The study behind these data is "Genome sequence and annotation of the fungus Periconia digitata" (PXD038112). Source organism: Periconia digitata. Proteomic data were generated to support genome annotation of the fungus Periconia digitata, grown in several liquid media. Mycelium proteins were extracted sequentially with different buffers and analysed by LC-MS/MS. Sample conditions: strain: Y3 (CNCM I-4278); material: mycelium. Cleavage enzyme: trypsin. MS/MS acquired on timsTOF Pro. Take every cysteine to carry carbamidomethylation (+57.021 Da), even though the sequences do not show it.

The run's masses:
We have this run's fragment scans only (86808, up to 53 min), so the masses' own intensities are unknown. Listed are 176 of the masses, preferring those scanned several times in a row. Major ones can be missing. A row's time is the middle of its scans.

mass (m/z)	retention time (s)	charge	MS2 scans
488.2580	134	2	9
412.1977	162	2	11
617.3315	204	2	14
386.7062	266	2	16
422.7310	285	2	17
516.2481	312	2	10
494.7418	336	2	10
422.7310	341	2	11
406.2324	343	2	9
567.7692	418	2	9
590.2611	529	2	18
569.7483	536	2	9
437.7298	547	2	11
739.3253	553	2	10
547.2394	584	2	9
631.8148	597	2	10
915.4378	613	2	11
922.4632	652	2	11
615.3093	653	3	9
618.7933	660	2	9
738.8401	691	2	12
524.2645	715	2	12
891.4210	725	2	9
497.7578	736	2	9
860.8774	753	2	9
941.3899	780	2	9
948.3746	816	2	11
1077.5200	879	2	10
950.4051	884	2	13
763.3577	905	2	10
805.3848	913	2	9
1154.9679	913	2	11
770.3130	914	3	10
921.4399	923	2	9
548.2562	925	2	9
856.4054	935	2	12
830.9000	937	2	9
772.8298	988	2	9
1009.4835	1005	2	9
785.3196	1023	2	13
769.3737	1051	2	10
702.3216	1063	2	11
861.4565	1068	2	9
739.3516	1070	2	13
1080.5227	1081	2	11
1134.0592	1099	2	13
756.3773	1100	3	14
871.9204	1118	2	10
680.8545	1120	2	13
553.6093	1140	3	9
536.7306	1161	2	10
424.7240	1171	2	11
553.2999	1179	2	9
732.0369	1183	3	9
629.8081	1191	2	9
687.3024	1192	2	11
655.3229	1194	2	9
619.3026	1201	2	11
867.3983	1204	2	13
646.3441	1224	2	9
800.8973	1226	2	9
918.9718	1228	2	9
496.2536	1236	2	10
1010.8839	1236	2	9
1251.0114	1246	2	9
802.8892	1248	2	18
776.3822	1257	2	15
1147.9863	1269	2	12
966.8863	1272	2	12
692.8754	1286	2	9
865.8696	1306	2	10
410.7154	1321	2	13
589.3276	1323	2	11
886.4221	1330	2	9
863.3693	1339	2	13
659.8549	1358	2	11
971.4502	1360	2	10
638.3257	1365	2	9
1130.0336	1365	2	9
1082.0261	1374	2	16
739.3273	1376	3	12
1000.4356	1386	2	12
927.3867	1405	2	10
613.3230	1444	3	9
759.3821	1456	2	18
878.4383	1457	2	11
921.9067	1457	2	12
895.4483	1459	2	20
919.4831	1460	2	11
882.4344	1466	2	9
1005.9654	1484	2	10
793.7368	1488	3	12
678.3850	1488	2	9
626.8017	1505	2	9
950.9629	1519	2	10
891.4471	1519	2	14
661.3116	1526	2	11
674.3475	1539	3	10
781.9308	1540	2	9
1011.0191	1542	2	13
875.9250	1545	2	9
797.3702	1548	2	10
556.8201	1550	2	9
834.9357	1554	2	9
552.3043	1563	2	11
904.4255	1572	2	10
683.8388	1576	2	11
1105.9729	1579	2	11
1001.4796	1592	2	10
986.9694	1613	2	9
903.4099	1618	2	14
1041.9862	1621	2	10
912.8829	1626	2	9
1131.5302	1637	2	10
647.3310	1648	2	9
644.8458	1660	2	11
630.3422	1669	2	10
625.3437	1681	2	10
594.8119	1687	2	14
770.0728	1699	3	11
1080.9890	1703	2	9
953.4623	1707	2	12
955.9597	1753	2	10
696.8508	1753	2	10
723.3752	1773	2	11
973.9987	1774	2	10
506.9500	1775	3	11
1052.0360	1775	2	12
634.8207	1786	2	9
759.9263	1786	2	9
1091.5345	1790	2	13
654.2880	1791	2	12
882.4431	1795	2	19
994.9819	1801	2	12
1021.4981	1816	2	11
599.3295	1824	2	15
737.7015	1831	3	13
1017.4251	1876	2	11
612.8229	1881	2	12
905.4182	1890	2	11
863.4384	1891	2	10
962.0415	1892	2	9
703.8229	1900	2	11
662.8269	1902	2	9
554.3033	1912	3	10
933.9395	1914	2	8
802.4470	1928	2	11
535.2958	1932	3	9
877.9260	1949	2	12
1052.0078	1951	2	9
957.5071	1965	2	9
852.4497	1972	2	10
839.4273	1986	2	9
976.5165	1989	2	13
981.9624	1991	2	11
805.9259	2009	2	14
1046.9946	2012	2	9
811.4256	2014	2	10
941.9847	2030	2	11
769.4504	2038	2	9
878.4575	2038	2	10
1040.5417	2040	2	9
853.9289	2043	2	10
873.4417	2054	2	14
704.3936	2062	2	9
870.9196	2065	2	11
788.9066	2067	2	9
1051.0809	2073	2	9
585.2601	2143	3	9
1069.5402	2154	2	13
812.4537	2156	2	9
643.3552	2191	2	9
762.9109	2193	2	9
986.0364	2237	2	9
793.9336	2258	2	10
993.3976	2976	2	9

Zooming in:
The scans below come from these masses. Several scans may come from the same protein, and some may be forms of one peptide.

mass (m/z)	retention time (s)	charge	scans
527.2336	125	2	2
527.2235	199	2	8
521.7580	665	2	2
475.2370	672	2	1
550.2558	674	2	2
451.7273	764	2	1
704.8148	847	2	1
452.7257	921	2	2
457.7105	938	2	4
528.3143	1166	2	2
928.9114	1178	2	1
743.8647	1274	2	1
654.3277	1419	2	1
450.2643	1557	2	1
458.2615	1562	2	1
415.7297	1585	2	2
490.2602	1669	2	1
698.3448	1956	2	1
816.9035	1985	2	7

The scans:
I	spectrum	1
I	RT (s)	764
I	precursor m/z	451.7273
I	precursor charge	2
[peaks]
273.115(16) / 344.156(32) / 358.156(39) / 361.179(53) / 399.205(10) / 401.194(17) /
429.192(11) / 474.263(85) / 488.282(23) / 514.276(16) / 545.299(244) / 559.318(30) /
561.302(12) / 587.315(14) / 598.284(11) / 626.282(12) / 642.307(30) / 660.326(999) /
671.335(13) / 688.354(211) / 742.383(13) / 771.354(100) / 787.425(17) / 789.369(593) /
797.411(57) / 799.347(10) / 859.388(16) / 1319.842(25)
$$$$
Identified fragments: y3 +ADR (361.179); y4 +I (474.263); y5 +A (545.299); y6 +D (660.326); y7 +E (789.369); b3 +LED (358.156); b4 +A (429.192); y2-NH3 (273.115); y3-NH3 (344.156); y6-H2O (642.307); y7-H2O (771.354)
Match: LEDAIADR - 99%

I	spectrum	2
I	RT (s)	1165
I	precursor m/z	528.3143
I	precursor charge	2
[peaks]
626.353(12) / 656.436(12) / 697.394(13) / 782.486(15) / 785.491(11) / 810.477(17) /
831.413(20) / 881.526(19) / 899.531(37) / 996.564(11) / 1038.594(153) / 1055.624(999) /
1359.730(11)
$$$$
Identified fragments: y6 (656.436); y7 +E (785.491); y8 +N (899.531); b5 (626.353); b6 +A (697.394); b7 +L (810.477); b8 +A (881.526); a7 (782.486); precursor (1055.624)
Match: RNELLALAR - 90%

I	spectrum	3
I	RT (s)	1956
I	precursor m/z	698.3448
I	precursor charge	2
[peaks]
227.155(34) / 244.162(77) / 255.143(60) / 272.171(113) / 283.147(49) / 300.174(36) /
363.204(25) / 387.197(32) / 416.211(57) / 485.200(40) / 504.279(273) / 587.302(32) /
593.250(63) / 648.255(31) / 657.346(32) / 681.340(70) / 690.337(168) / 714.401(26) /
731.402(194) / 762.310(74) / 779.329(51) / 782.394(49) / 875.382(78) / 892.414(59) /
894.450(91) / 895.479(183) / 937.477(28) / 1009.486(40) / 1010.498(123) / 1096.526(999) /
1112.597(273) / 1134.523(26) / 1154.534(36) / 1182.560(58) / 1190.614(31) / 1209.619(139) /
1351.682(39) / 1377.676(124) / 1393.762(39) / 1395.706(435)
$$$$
Identified fragments: y2 +PK (244.162); y4 +PY (504.279); y6 +NI (731.402); y7 +Y (894.450); y8 +D (1009.486); y9 +S (1096.526); y10 +L (1209.619); b2 +WL (300.174); b3 +S (387.197); b6 +DYN (779.329); b7 +I (892.414); b6-NH3 (762.310); b7-NH3 (875.382); b9-H2O (1134.523); a2 (272.171)
Match: WLSDYNIPYPK - 99%

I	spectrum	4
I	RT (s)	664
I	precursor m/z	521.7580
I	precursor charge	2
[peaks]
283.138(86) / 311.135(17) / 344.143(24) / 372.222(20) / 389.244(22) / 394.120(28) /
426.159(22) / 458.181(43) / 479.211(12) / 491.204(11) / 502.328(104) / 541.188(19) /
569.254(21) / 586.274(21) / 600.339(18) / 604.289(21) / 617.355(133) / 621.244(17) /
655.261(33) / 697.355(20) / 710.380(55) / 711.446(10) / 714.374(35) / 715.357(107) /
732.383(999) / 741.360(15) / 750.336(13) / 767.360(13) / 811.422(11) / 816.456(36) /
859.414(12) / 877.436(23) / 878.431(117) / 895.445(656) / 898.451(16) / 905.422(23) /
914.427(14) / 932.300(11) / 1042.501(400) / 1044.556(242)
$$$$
Identified fragments: y3 +NKK (389.244); y4 +L (502.328); y5 +D (617.355); y6 +D (732.383); y7 +Y (895.445); b2 +FY (311.135); b3 +D (426.159); b4 +D (541.188); y3-NH3 (372.222); y5-NH3 (600.339); y6-H2O (714.374); y6-NH3 (715.357); y7-H2O (877.436); y7-NH3 (878.431); a2 (283.138); precursor (1042.501); int(DDL) (344.143); int(YDD) (394.120); int(DDLN) (458.181)
Match: FYDDLNKK - 99%

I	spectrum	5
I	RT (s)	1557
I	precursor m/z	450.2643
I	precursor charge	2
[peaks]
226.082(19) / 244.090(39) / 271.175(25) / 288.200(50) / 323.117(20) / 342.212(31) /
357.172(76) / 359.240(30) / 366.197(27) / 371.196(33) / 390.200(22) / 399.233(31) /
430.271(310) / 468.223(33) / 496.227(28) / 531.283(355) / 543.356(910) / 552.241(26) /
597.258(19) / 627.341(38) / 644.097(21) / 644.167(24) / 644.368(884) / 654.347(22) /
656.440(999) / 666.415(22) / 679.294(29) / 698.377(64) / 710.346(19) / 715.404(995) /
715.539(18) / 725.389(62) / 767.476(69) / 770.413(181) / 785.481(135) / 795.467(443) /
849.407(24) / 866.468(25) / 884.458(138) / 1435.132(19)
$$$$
Identified fragments: y3 +LAR (359.240); y4 +A (430.271); y5 +L (543.356); y6 +L (656.440); y7 +E (785.481); b2 +NE (244.090); b3 +L (357.172); y3-NH3 (342.212); y7-H2O (767.476); b2-H2O (226.082)
Match: NELLALAR - 85%; alternatively NELLAALR - 15%

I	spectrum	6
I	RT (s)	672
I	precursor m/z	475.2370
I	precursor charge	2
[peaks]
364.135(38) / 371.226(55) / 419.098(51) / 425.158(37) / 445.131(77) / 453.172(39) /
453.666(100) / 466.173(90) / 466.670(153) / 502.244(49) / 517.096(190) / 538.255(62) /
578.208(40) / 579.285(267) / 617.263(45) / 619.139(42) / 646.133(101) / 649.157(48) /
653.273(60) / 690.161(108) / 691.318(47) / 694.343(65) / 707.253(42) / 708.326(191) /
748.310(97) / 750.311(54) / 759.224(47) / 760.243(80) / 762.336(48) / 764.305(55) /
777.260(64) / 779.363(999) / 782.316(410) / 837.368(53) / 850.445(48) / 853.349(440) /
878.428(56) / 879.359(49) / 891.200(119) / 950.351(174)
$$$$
Identified fragments: y4 (579.285); y5 +E (708.326); y6 +A (779.363); y7 +V (878.428); y5-NH3 (691.318); y6-NH3 (762.336)
Match: AVAEQEFR - 85%

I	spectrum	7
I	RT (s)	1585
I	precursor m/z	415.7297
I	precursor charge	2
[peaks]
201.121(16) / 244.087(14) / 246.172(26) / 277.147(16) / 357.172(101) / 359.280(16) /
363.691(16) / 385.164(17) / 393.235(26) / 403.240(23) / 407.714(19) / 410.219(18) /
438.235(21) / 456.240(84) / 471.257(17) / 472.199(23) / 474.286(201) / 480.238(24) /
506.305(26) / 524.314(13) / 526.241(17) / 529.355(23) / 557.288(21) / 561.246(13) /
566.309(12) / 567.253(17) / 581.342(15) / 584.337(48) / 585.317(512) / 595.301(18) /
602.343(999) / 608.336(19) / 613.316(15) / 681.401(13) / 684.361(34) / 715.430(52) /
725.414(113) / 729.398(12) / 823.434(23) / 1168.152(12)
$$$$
Identified fragments: y4 (474.286); y5 +Q (602.343); y6 +L (715.430); b3 +DLQ (357.172); b4 +D (472.199); y5-H2O (584.337); y5-NH3 (585.317); a2 (201.121); int(QDLV) (456.240)
Match: DLQDLVK - 90%

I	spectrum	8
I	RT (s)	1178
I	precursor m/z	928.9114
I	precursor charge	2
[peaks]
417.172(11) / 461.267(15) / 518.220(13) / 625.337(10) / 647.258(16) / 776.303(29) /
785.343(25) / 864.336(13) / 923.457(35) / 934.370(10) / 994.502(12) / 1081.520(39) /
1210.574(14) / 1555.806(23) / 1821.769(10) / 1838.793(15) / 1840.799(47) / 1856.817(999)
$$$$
Identified fragments: y4 (461.267); y8 (923.457); y9 +A (994.502); y10 +S (1081.520); y11 +E (1210.574); y14(2+) +ETE (785.343); b3 +WTE (417.172); b4 +T (518.220); b5 +E (647.258); b6 +E (776.303); b8 +SA (934.370); precursor (1856.817)
Match: WTETEESANNAYSNIK - 99%

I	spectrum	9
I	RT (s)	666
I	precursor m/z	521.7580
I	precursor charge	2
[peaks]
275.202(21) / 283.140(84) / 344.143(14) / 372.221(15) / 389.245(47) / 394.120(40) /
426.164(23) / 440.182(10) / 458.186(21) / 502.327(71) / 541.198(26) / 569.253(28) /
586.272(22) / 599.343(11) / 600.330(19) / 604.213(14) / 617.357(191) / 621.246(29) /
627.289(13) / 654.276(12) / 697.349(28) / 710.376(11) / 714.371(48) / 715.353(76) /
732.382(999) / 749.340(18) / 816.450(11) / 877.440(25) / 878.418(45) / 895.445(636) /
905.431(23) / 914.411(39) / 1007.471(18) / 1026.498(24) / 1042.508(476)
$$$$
The same precursor as scan 4 and at about the same time. Recurring here: scan 4's b3, b4, y3, y4, y5, y6 and y7.
Identified fragments: y2 +KK (275.202); y3 +N (389.245); y4 +L (502.327); y5 +D (617.357); y6 +D (732.382); y7 +Y (895.445); b3 +FYD (426.164); b4 +D (541.198); b5 +L (654.276); y3-NH3 (372.221); y5-H2O (599.343); y5-NH3 (600.330); y6-H2O (714.371); y6-NH3 (715.353); y7-H2O (877.440); b7-H2O (878.418); a2 (283.140); precursor (1042.508); int(DDL) (344.143); int(YDD) (394.120); int(DDLN) (458.186)
Match: FYDDLNKK - 99%

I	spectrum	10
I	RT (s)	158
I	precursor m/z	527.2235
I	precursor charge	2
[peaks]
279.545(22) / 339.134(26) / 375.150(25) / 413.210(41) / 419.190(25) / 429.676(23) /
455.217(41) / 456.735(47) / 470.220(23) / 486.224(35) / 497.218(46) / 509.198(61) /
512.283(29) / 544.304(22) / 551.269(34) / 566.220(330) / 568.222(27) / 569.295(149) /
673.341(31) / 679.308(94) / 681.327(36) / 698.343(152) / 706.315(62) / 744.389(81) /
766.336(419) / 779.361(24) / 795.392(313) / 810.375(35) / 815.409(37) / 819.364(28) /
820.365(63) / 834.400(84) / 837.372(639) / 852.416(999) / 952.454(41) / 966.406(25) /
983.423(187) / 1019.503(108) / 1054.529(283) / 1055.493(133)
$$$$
Identified fragments: y4 (509.198); y5 +G (566.220); y6 +L (679.308); y7 +S (766.336); y8 +A (837.372); y8(2+) (419.190); y9 +E (966.406); b4 (375.150); y8-H2O (819.364); b5-H2O (470.220)
Match: SEASLGDSCK - 99%

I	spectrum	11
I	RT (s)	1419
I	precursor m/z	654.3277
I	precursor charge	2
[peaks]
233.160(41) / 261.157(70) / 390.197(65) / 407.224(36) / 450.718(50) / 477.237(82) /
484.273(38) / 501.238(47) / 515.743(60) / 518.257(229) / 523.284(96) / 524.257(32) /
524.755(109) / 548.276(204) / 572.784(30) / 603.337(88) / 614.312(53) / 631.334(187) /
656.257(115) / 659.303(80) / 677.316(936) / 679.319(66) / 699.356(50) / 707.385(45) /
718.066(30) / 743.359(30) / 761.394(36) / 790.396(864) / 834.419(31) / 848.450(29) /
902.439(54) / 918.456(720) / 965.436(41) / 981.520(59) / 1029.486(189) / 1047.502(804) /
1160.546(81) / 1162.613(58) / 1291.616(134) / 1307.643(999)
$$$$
Identified fragments: y4 (477.237); y5 +A (548.276); y6 +E (677.316); y7 +I (790.396); y8 +Q (918.456); y9 +E (1047.502); y9(2+) (524.257); b2 +FL (261.157); b3 +E (390.197); b4 +Q (518.257); b5 +I (631.334); y6-H2O (659.303); y8-H2O(2+) (450.718); y9-NH3(2+) (515.743); b4-NH3 (501.238); b5-NH3 (614.312); b6-NH3 (743.359); b9-NH3 (1029.486); a2 (233.160); precursor (1307.643); int(LEQI) (484.273)
Match: FLEQIEAQSSR - 99%

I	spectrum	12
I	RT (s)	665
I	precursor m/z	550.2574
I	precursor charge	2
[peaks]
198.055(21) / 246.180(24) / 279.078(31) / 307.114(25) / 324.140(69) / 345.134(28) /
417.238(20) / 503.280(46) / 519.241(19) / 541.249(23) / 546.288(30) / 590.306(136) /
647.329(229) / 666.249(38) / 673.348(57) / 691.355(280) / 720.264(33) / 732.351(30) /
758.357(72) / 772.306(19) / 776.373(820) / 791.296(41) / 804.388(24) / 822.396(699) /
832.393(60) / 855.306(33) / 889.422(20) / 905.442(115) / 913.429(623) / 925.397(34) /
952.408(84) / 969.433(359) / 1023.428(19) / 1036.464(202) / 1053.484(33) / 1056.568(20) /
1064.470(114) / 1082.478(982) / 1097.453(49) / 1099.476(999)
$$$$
Identified fragments: y3 +LER (417.238); y4 +E (546.288); y5 +T (647.329); y6 +E (776.373); y7 +H (913.429); b2 +WH (324.140); b7 (925.397); y6-H2O (758.357); precursor-H2O(2+) (541.249)
Match: WHETELER - 99%
Likely interfering peptide: MM(+15.99)MTSGEAVK, charge 2, m/z 550.74; its peaks: y2 (246.180); b2 (279.078); y5 (503.280); y6 (590.306); y7 (691.355); y8 (822.396); y9 (969.433)

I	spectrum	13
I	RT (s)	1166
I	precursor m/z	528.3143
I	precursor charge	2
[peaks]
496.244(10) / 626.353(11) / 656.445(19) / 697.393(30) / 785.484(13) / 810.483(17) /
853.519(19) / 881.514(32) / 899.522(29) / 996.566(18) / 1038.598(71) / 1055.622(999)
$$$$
Same precursor as scan 2 and at about the same time. Shared peaks include that scan's b5, b6, b7, b8, y6, y7 and y8.
Identified fragments: y6 (656.445); y7 +E (785.484); y8 +N (899.522); b5 (626.353); b6 +A (697.393); b7 +L (810.483); b8 +A (881.514); b4-NH3 (496.244); a8 (853.519); precursor (1055.622)
Match: RNELLALAR - 90%

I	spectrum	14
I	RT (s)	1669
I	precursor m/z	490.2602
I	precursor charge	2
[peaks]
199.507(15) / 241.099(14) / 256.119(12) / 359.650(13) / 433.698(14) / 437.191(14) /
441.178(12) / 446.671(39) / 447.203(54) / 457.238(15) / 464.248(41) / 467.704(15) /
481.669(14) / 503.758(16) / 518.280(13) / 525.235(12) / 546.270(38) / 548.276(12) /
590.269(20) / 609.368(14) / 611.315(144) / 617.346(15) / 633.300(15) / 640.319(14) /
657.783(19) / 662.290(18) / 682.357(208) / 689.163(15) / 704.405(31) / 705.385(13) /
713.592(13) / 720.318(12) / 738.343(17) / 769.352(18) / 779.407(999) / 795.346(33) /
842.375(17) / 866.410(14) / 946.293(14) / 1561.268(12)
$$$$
Identified fragments: y4 (464.248); y5 +F (611.315); y6 +A (682.357); y7 +P (779.407); int(PAFM) (447.203)
Match: SLPAFMVSK - 95%

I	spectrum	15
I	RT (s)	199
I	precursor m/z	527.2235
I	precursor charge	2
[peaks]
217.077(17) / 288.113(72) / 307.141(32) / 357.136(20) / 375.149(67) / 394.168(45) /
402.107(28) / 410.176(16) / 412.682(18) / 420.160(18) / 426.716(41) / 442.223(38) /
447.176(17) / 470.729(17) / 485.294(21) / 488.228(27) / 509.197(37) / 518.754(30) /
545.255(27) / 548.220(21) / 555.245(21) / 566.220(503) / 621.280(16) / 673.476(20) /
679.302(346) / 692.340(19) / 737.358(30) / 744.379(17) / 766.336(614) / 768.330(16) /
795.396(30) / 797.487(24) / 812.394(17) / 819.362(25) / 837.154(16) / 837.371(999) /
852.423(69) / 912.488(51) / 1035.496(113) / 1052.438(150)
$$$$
The same precursor as scan 10. Recurring here: that scan's b4, y4, y5, y6, y7 and y8.
Identified fragments: y2 +CK (307.141); y3 +S (394.168); y4 +D (509.197); y5 +G (566.220); y6 +L (679.302); y7 +S (766.336); y8 +A (837.371); b2 +SE (217.077); b3 +A (288.113); b4 +S (375.149); b5 +L (488.228); b6 +G (545.255); y8-H2O (819.362); b4-H2O (357.136)
Match: SEASLGDSCK - 99%

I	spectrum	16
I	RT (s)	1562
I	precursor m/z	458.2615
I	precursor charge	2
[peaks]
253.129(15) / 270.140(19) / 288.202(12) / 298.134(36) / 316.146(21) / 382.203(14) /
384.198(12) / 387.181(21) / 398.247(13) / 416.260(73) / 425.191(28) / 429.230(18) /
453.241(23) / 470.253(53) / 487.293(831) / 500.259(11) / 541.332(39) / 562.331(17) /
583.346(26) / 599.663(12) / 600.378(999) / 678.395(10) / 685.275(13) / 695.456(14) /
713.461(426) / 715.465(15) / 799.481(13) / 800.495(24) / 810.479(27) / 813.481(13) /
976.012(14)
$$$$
Identified fragments: y2 +IR (288.202); y3 +Q (416.260); y4 +A (487.293); y5 +I (600.378); y6 +L (713.461); y7 +S (800.495); b3 +DSL (316.146); b4 +I (429.230); b5 +A (500.259); y3-H2O (398.247); y5-NH3 (583.346); b3-H2O (298.134)
Match: DSLIAQIR - 99%

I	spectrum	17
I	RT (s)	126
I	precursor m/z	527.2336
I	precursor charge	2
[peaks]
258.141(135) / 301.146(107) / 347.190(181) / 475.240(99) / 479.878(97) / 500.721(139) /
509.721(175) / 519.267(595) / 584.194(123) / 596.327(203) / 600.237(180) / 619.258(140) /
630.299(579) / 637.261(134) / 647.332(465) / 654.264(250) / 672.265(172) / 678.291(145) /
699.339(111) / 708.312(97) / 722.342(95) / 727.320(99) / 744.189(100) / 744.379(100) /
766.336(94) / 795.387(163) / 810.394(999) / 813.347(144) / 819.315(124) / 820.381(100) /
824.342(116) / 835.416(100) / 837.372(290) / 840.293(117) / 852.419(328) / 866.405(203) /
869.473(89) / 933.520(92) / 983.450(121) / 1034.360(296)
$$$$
Identified fragments: y3 +AEK (347.190); y5 +TA (519.267); y6 +Q (647.332); y7 +Y (810.394); y2-H2O (258.141); y6-NH3 (630.299)
Match: ENYQTAAEK - 55%

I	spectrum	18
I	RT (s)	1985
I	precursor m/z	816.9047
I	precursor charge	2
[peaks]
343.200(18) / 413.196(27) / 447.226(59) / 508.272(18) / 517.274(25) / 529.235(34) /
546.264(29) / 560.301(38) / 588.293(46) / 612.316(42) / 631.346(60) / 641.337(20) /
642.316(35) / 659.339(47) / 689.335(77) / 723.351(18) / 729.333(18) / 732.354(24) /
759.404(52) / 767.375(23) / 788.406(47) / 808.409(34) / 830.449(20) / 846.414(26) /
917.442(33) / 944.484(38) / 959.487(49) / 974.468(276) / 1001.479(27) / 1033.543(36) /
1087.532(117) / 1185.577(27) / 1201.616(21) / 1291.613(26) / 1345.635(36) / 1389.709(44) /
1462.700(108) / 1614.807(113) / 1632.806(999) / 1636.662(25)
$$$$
Identified fragments: y3 +WNK (447.226); y5 +AL (631.346); y6 +Q (759.404); y7 +A (830.449); y8 +E (959.487); y10 +IE (1201.616); y12 +TS (1389.709); b9 (1001.479); b11 +AL (1185.577); b4-H2O (413.196)
Match: EITSIEEAQALWNK selected as M+1 - 90%

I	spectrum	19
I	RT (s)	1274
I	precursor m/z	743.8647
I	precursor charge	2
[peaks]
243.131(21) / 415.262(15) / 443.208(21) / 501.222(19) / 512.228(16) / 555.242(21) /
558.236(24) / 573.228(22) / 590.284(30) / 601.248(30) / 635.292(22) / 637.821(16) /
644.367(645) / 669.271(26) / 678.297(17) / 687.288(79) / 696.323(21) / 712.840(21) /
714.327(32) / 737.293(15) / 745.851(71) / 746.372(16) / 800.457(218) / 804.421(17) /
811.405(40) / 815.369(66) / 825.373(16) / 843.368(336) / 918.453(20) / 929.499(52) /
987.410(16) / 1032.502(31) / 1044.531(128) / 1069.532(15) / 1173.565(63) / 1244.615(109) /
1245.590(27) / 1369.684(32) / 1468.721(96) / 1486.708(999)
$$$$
Identified fragments: y6 (644.367); y8 +GV (800.457); y9 +E (929.499); y10 +D (1044.531); y11 +E (1173.565); y12 +A (1244.615); b2 +LE (243.131); b4 +AE (443.208); b5 +D (558.236); b8 +EGV (843.368); b6-H2O (669.271); a8 (815.369)
Match: LEAEDEGVPSTAIR - 90%

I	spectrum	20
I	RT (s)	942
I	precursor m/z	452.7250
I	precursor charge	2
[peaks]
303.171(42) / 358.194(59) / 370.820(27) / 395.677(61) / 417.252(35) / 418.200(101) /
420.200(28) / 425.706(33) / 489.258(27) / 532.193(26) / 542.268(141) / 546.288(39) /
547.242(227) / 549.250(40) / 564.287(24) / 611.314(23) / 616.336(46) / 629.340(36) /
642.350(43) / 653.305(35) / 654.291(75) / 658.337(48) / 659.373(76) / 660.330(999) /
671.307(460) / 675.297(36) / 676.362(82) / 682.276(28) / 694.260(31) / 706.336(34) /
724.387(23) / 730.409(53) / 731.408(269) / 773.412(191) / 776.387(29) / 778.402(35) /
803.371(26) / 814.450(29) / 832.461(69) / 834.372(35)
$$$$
Identified fragments: y3 +DQR (418.200); y4 +E (547.242); y5 +L (660.330); y6 +L (773.412)
Match: MLLEDQR - 75%

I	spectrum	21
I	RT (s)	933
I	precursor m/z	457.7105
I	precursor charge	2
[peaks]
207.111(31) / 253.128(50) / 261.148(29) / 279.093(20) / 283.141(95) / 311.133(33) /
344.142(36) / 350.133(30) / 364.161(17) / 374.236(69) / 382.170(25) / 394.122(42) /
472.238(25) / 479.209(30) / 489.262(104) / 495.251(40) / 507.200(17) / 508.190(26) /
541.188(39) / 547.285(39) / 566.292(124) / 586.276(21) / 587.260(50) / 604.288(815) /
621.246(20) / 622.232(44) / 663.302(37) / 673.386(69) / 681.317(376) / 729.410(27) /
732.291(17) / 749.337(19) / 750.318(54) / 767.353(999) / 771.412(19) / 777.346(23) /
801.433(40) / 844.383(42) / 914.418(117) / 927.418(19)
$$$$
Against scan 4, this peptide measures about 128.10 Da lighter. Shared peaks include that scan's b2 and b4. Shifted by that mass: scan 4's y4 to 374.236 (y3 here), y5 to 489.262 (y4 here), y6 to 604.288 (y5 here), y7 to 767.353 (y6 here).
Identified fragments: y3 +LNK (374.236); y4 +D (489.262); y5 +D (604.288); y6 +Y (767.353); b2 +FY (311.133); b4 +DD (541.188); y4-NH3 (472.238); y5-H2O (586.276); y5-NH3 (587.260); y6-H2O (749.337); y6-NH3 (750.318); a2 (283.141); precursor (914.418); int(YD) (279.093); int(DDL) (344.142); int(YDD) (394.122); int(YDDL) (507.200)
Match: FYDDLNK - 99%

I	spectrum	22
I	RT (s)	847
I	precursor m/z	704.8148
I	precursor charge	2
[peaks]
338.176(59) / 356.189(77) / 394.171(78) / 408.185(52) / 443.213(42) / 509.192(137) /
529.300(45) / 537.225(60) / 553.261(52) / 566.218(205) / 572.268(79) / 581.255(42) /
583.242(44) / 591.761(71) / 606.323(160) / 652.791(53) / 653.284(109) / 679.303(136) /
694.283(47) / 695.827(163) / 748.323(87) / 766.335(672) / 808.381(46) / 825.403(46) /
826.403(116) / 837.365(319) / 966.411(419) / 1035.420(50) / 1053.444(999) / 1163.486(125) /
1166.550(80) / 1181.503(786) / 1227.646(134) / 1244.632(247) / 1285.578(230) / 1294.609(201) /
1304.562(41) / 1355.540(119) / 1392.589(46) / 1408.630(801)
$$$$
Against scan 10, this peptide measures about 355.18 Da heavier. Recurring here: scan 10's y4, y5, y6, y7, y8 and y9.
Identified fragments: y3 +SCK (394.171); y4 +D (509.192); y5 +G (566.218); y6 +L (679.303); y7 +S (766.335); y8 +A (837.365); y9 +E (966.411); y10 +S (1053.444); y11 +Q (1181.503); y12 +L (1294.609); b3 +NLQ (356.189); b4 +S (443.213); b5 +E (572.268); y7-H2O (748.323); y10-H2O (1035.420); y11-H2O (1163.486); b3-H2O (338.176); b8-H2O (825.403); b8-NH3 (826.403); precursor (1408.630)
Match: NLQSEASLGDSCK - 99%

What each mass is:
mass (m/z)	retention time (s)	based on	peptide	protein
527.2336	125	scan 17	ENYQTAAEK (uncertain)	Stress response protein ish1 (A0A9W4USA5), if the peptide is right
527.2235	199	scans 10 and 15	SEASLGDSCK	Uncharacterized protein (A0A9W4XRT3)
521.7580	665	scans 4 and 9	FYDDLNKK	Uncharacterized protein (A0A9W4XRT3)
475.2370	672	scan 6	AVAEQEFR	C2H2-type domain-containing protein (A0A9W4U4V5)
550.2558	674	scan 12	WHETELER	Stress response protein ish1 (A0A9W4USA5)
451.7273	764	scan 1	LEDAIADR	C2H2-type domain-containing protein (A0A9W4U4V5)
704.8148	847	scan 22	NLQSEASLGDSCK	Uncharacterized protein (A0A9W4XRT3)
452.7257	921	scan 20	MLLEDQR (uncertain)	C2H2-type domain-containing protein (A0A9W4U4V5), if the peptide is right
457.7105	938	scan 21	FYDDLNK	Uncharacterized protein (A0A9W4XRT3)
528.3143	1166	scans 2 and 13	RNELLALAR	Stress response protein ish1 (A0A9W4USA5)
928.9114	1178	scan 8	WTETEESANNAYSNIK	Stress response protein ish1 (A0A9W4USA5)
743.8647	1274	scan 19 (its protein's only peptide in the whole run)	LEAEDEGVPSTAIR	Cyclin-dependent kinase 1 (A0A9W4XKG0) (rests on one peptide)
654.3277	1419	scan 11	FLEQIEAQSSR	C2H2-type domain-containing protein (A0A9W4U4V5)
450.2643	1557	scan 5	NELLALAR	Stress response protein ish1 (A0A9W4USA5)
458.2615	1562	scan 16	DSLIAQIR	Stress response protein ish1 (A0A9W4USA5)
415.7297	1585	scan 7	DLQDLVK	Stress response protein ish1 (A0A9W4USA5)
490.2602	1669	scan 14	SLPAFMVSK	Indoleamine 2,3-dioxygenase (A0A9W4XL09)
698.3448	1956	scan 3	WLSDYNIPYPK	Stress response protein ish1 (A0A9W4USA5)
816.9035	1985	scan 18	EITSIEEAQALWNK selected as M+1	C2H2-type domain-containing protein (A0A9W4U4V5)

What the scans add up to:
- Scans 1, 6, 11 and 18: 4 peptides of C2H2-type domain-containing protein (PDIGIT_LOCUS2462, A0A9W4U4V5). These scans cover residues 16-23, 44-54, 308-315 and 446-459 of its 499 residues. Scan 20 may belong here too.
- Scans 2, 3, 5, 7, 8, 12, 13 and 16: 7 peptides of Stress response protein ish1 (PDIGIT_LOCUS13214, A0A9W4USA5). These scans cover residues 34-52, 58-64, 113-128, 213-220 and 278-286 of its 417 residues. Scan 17 may belong here too.
- Scans 4, 9, 10, 15, 21 and 22: 4 peptides of Uncharacterized protein (PDIGIT_LOCUS11428, A0A9W4XRT3). These scans cover residues 315-335 of its 394 residues.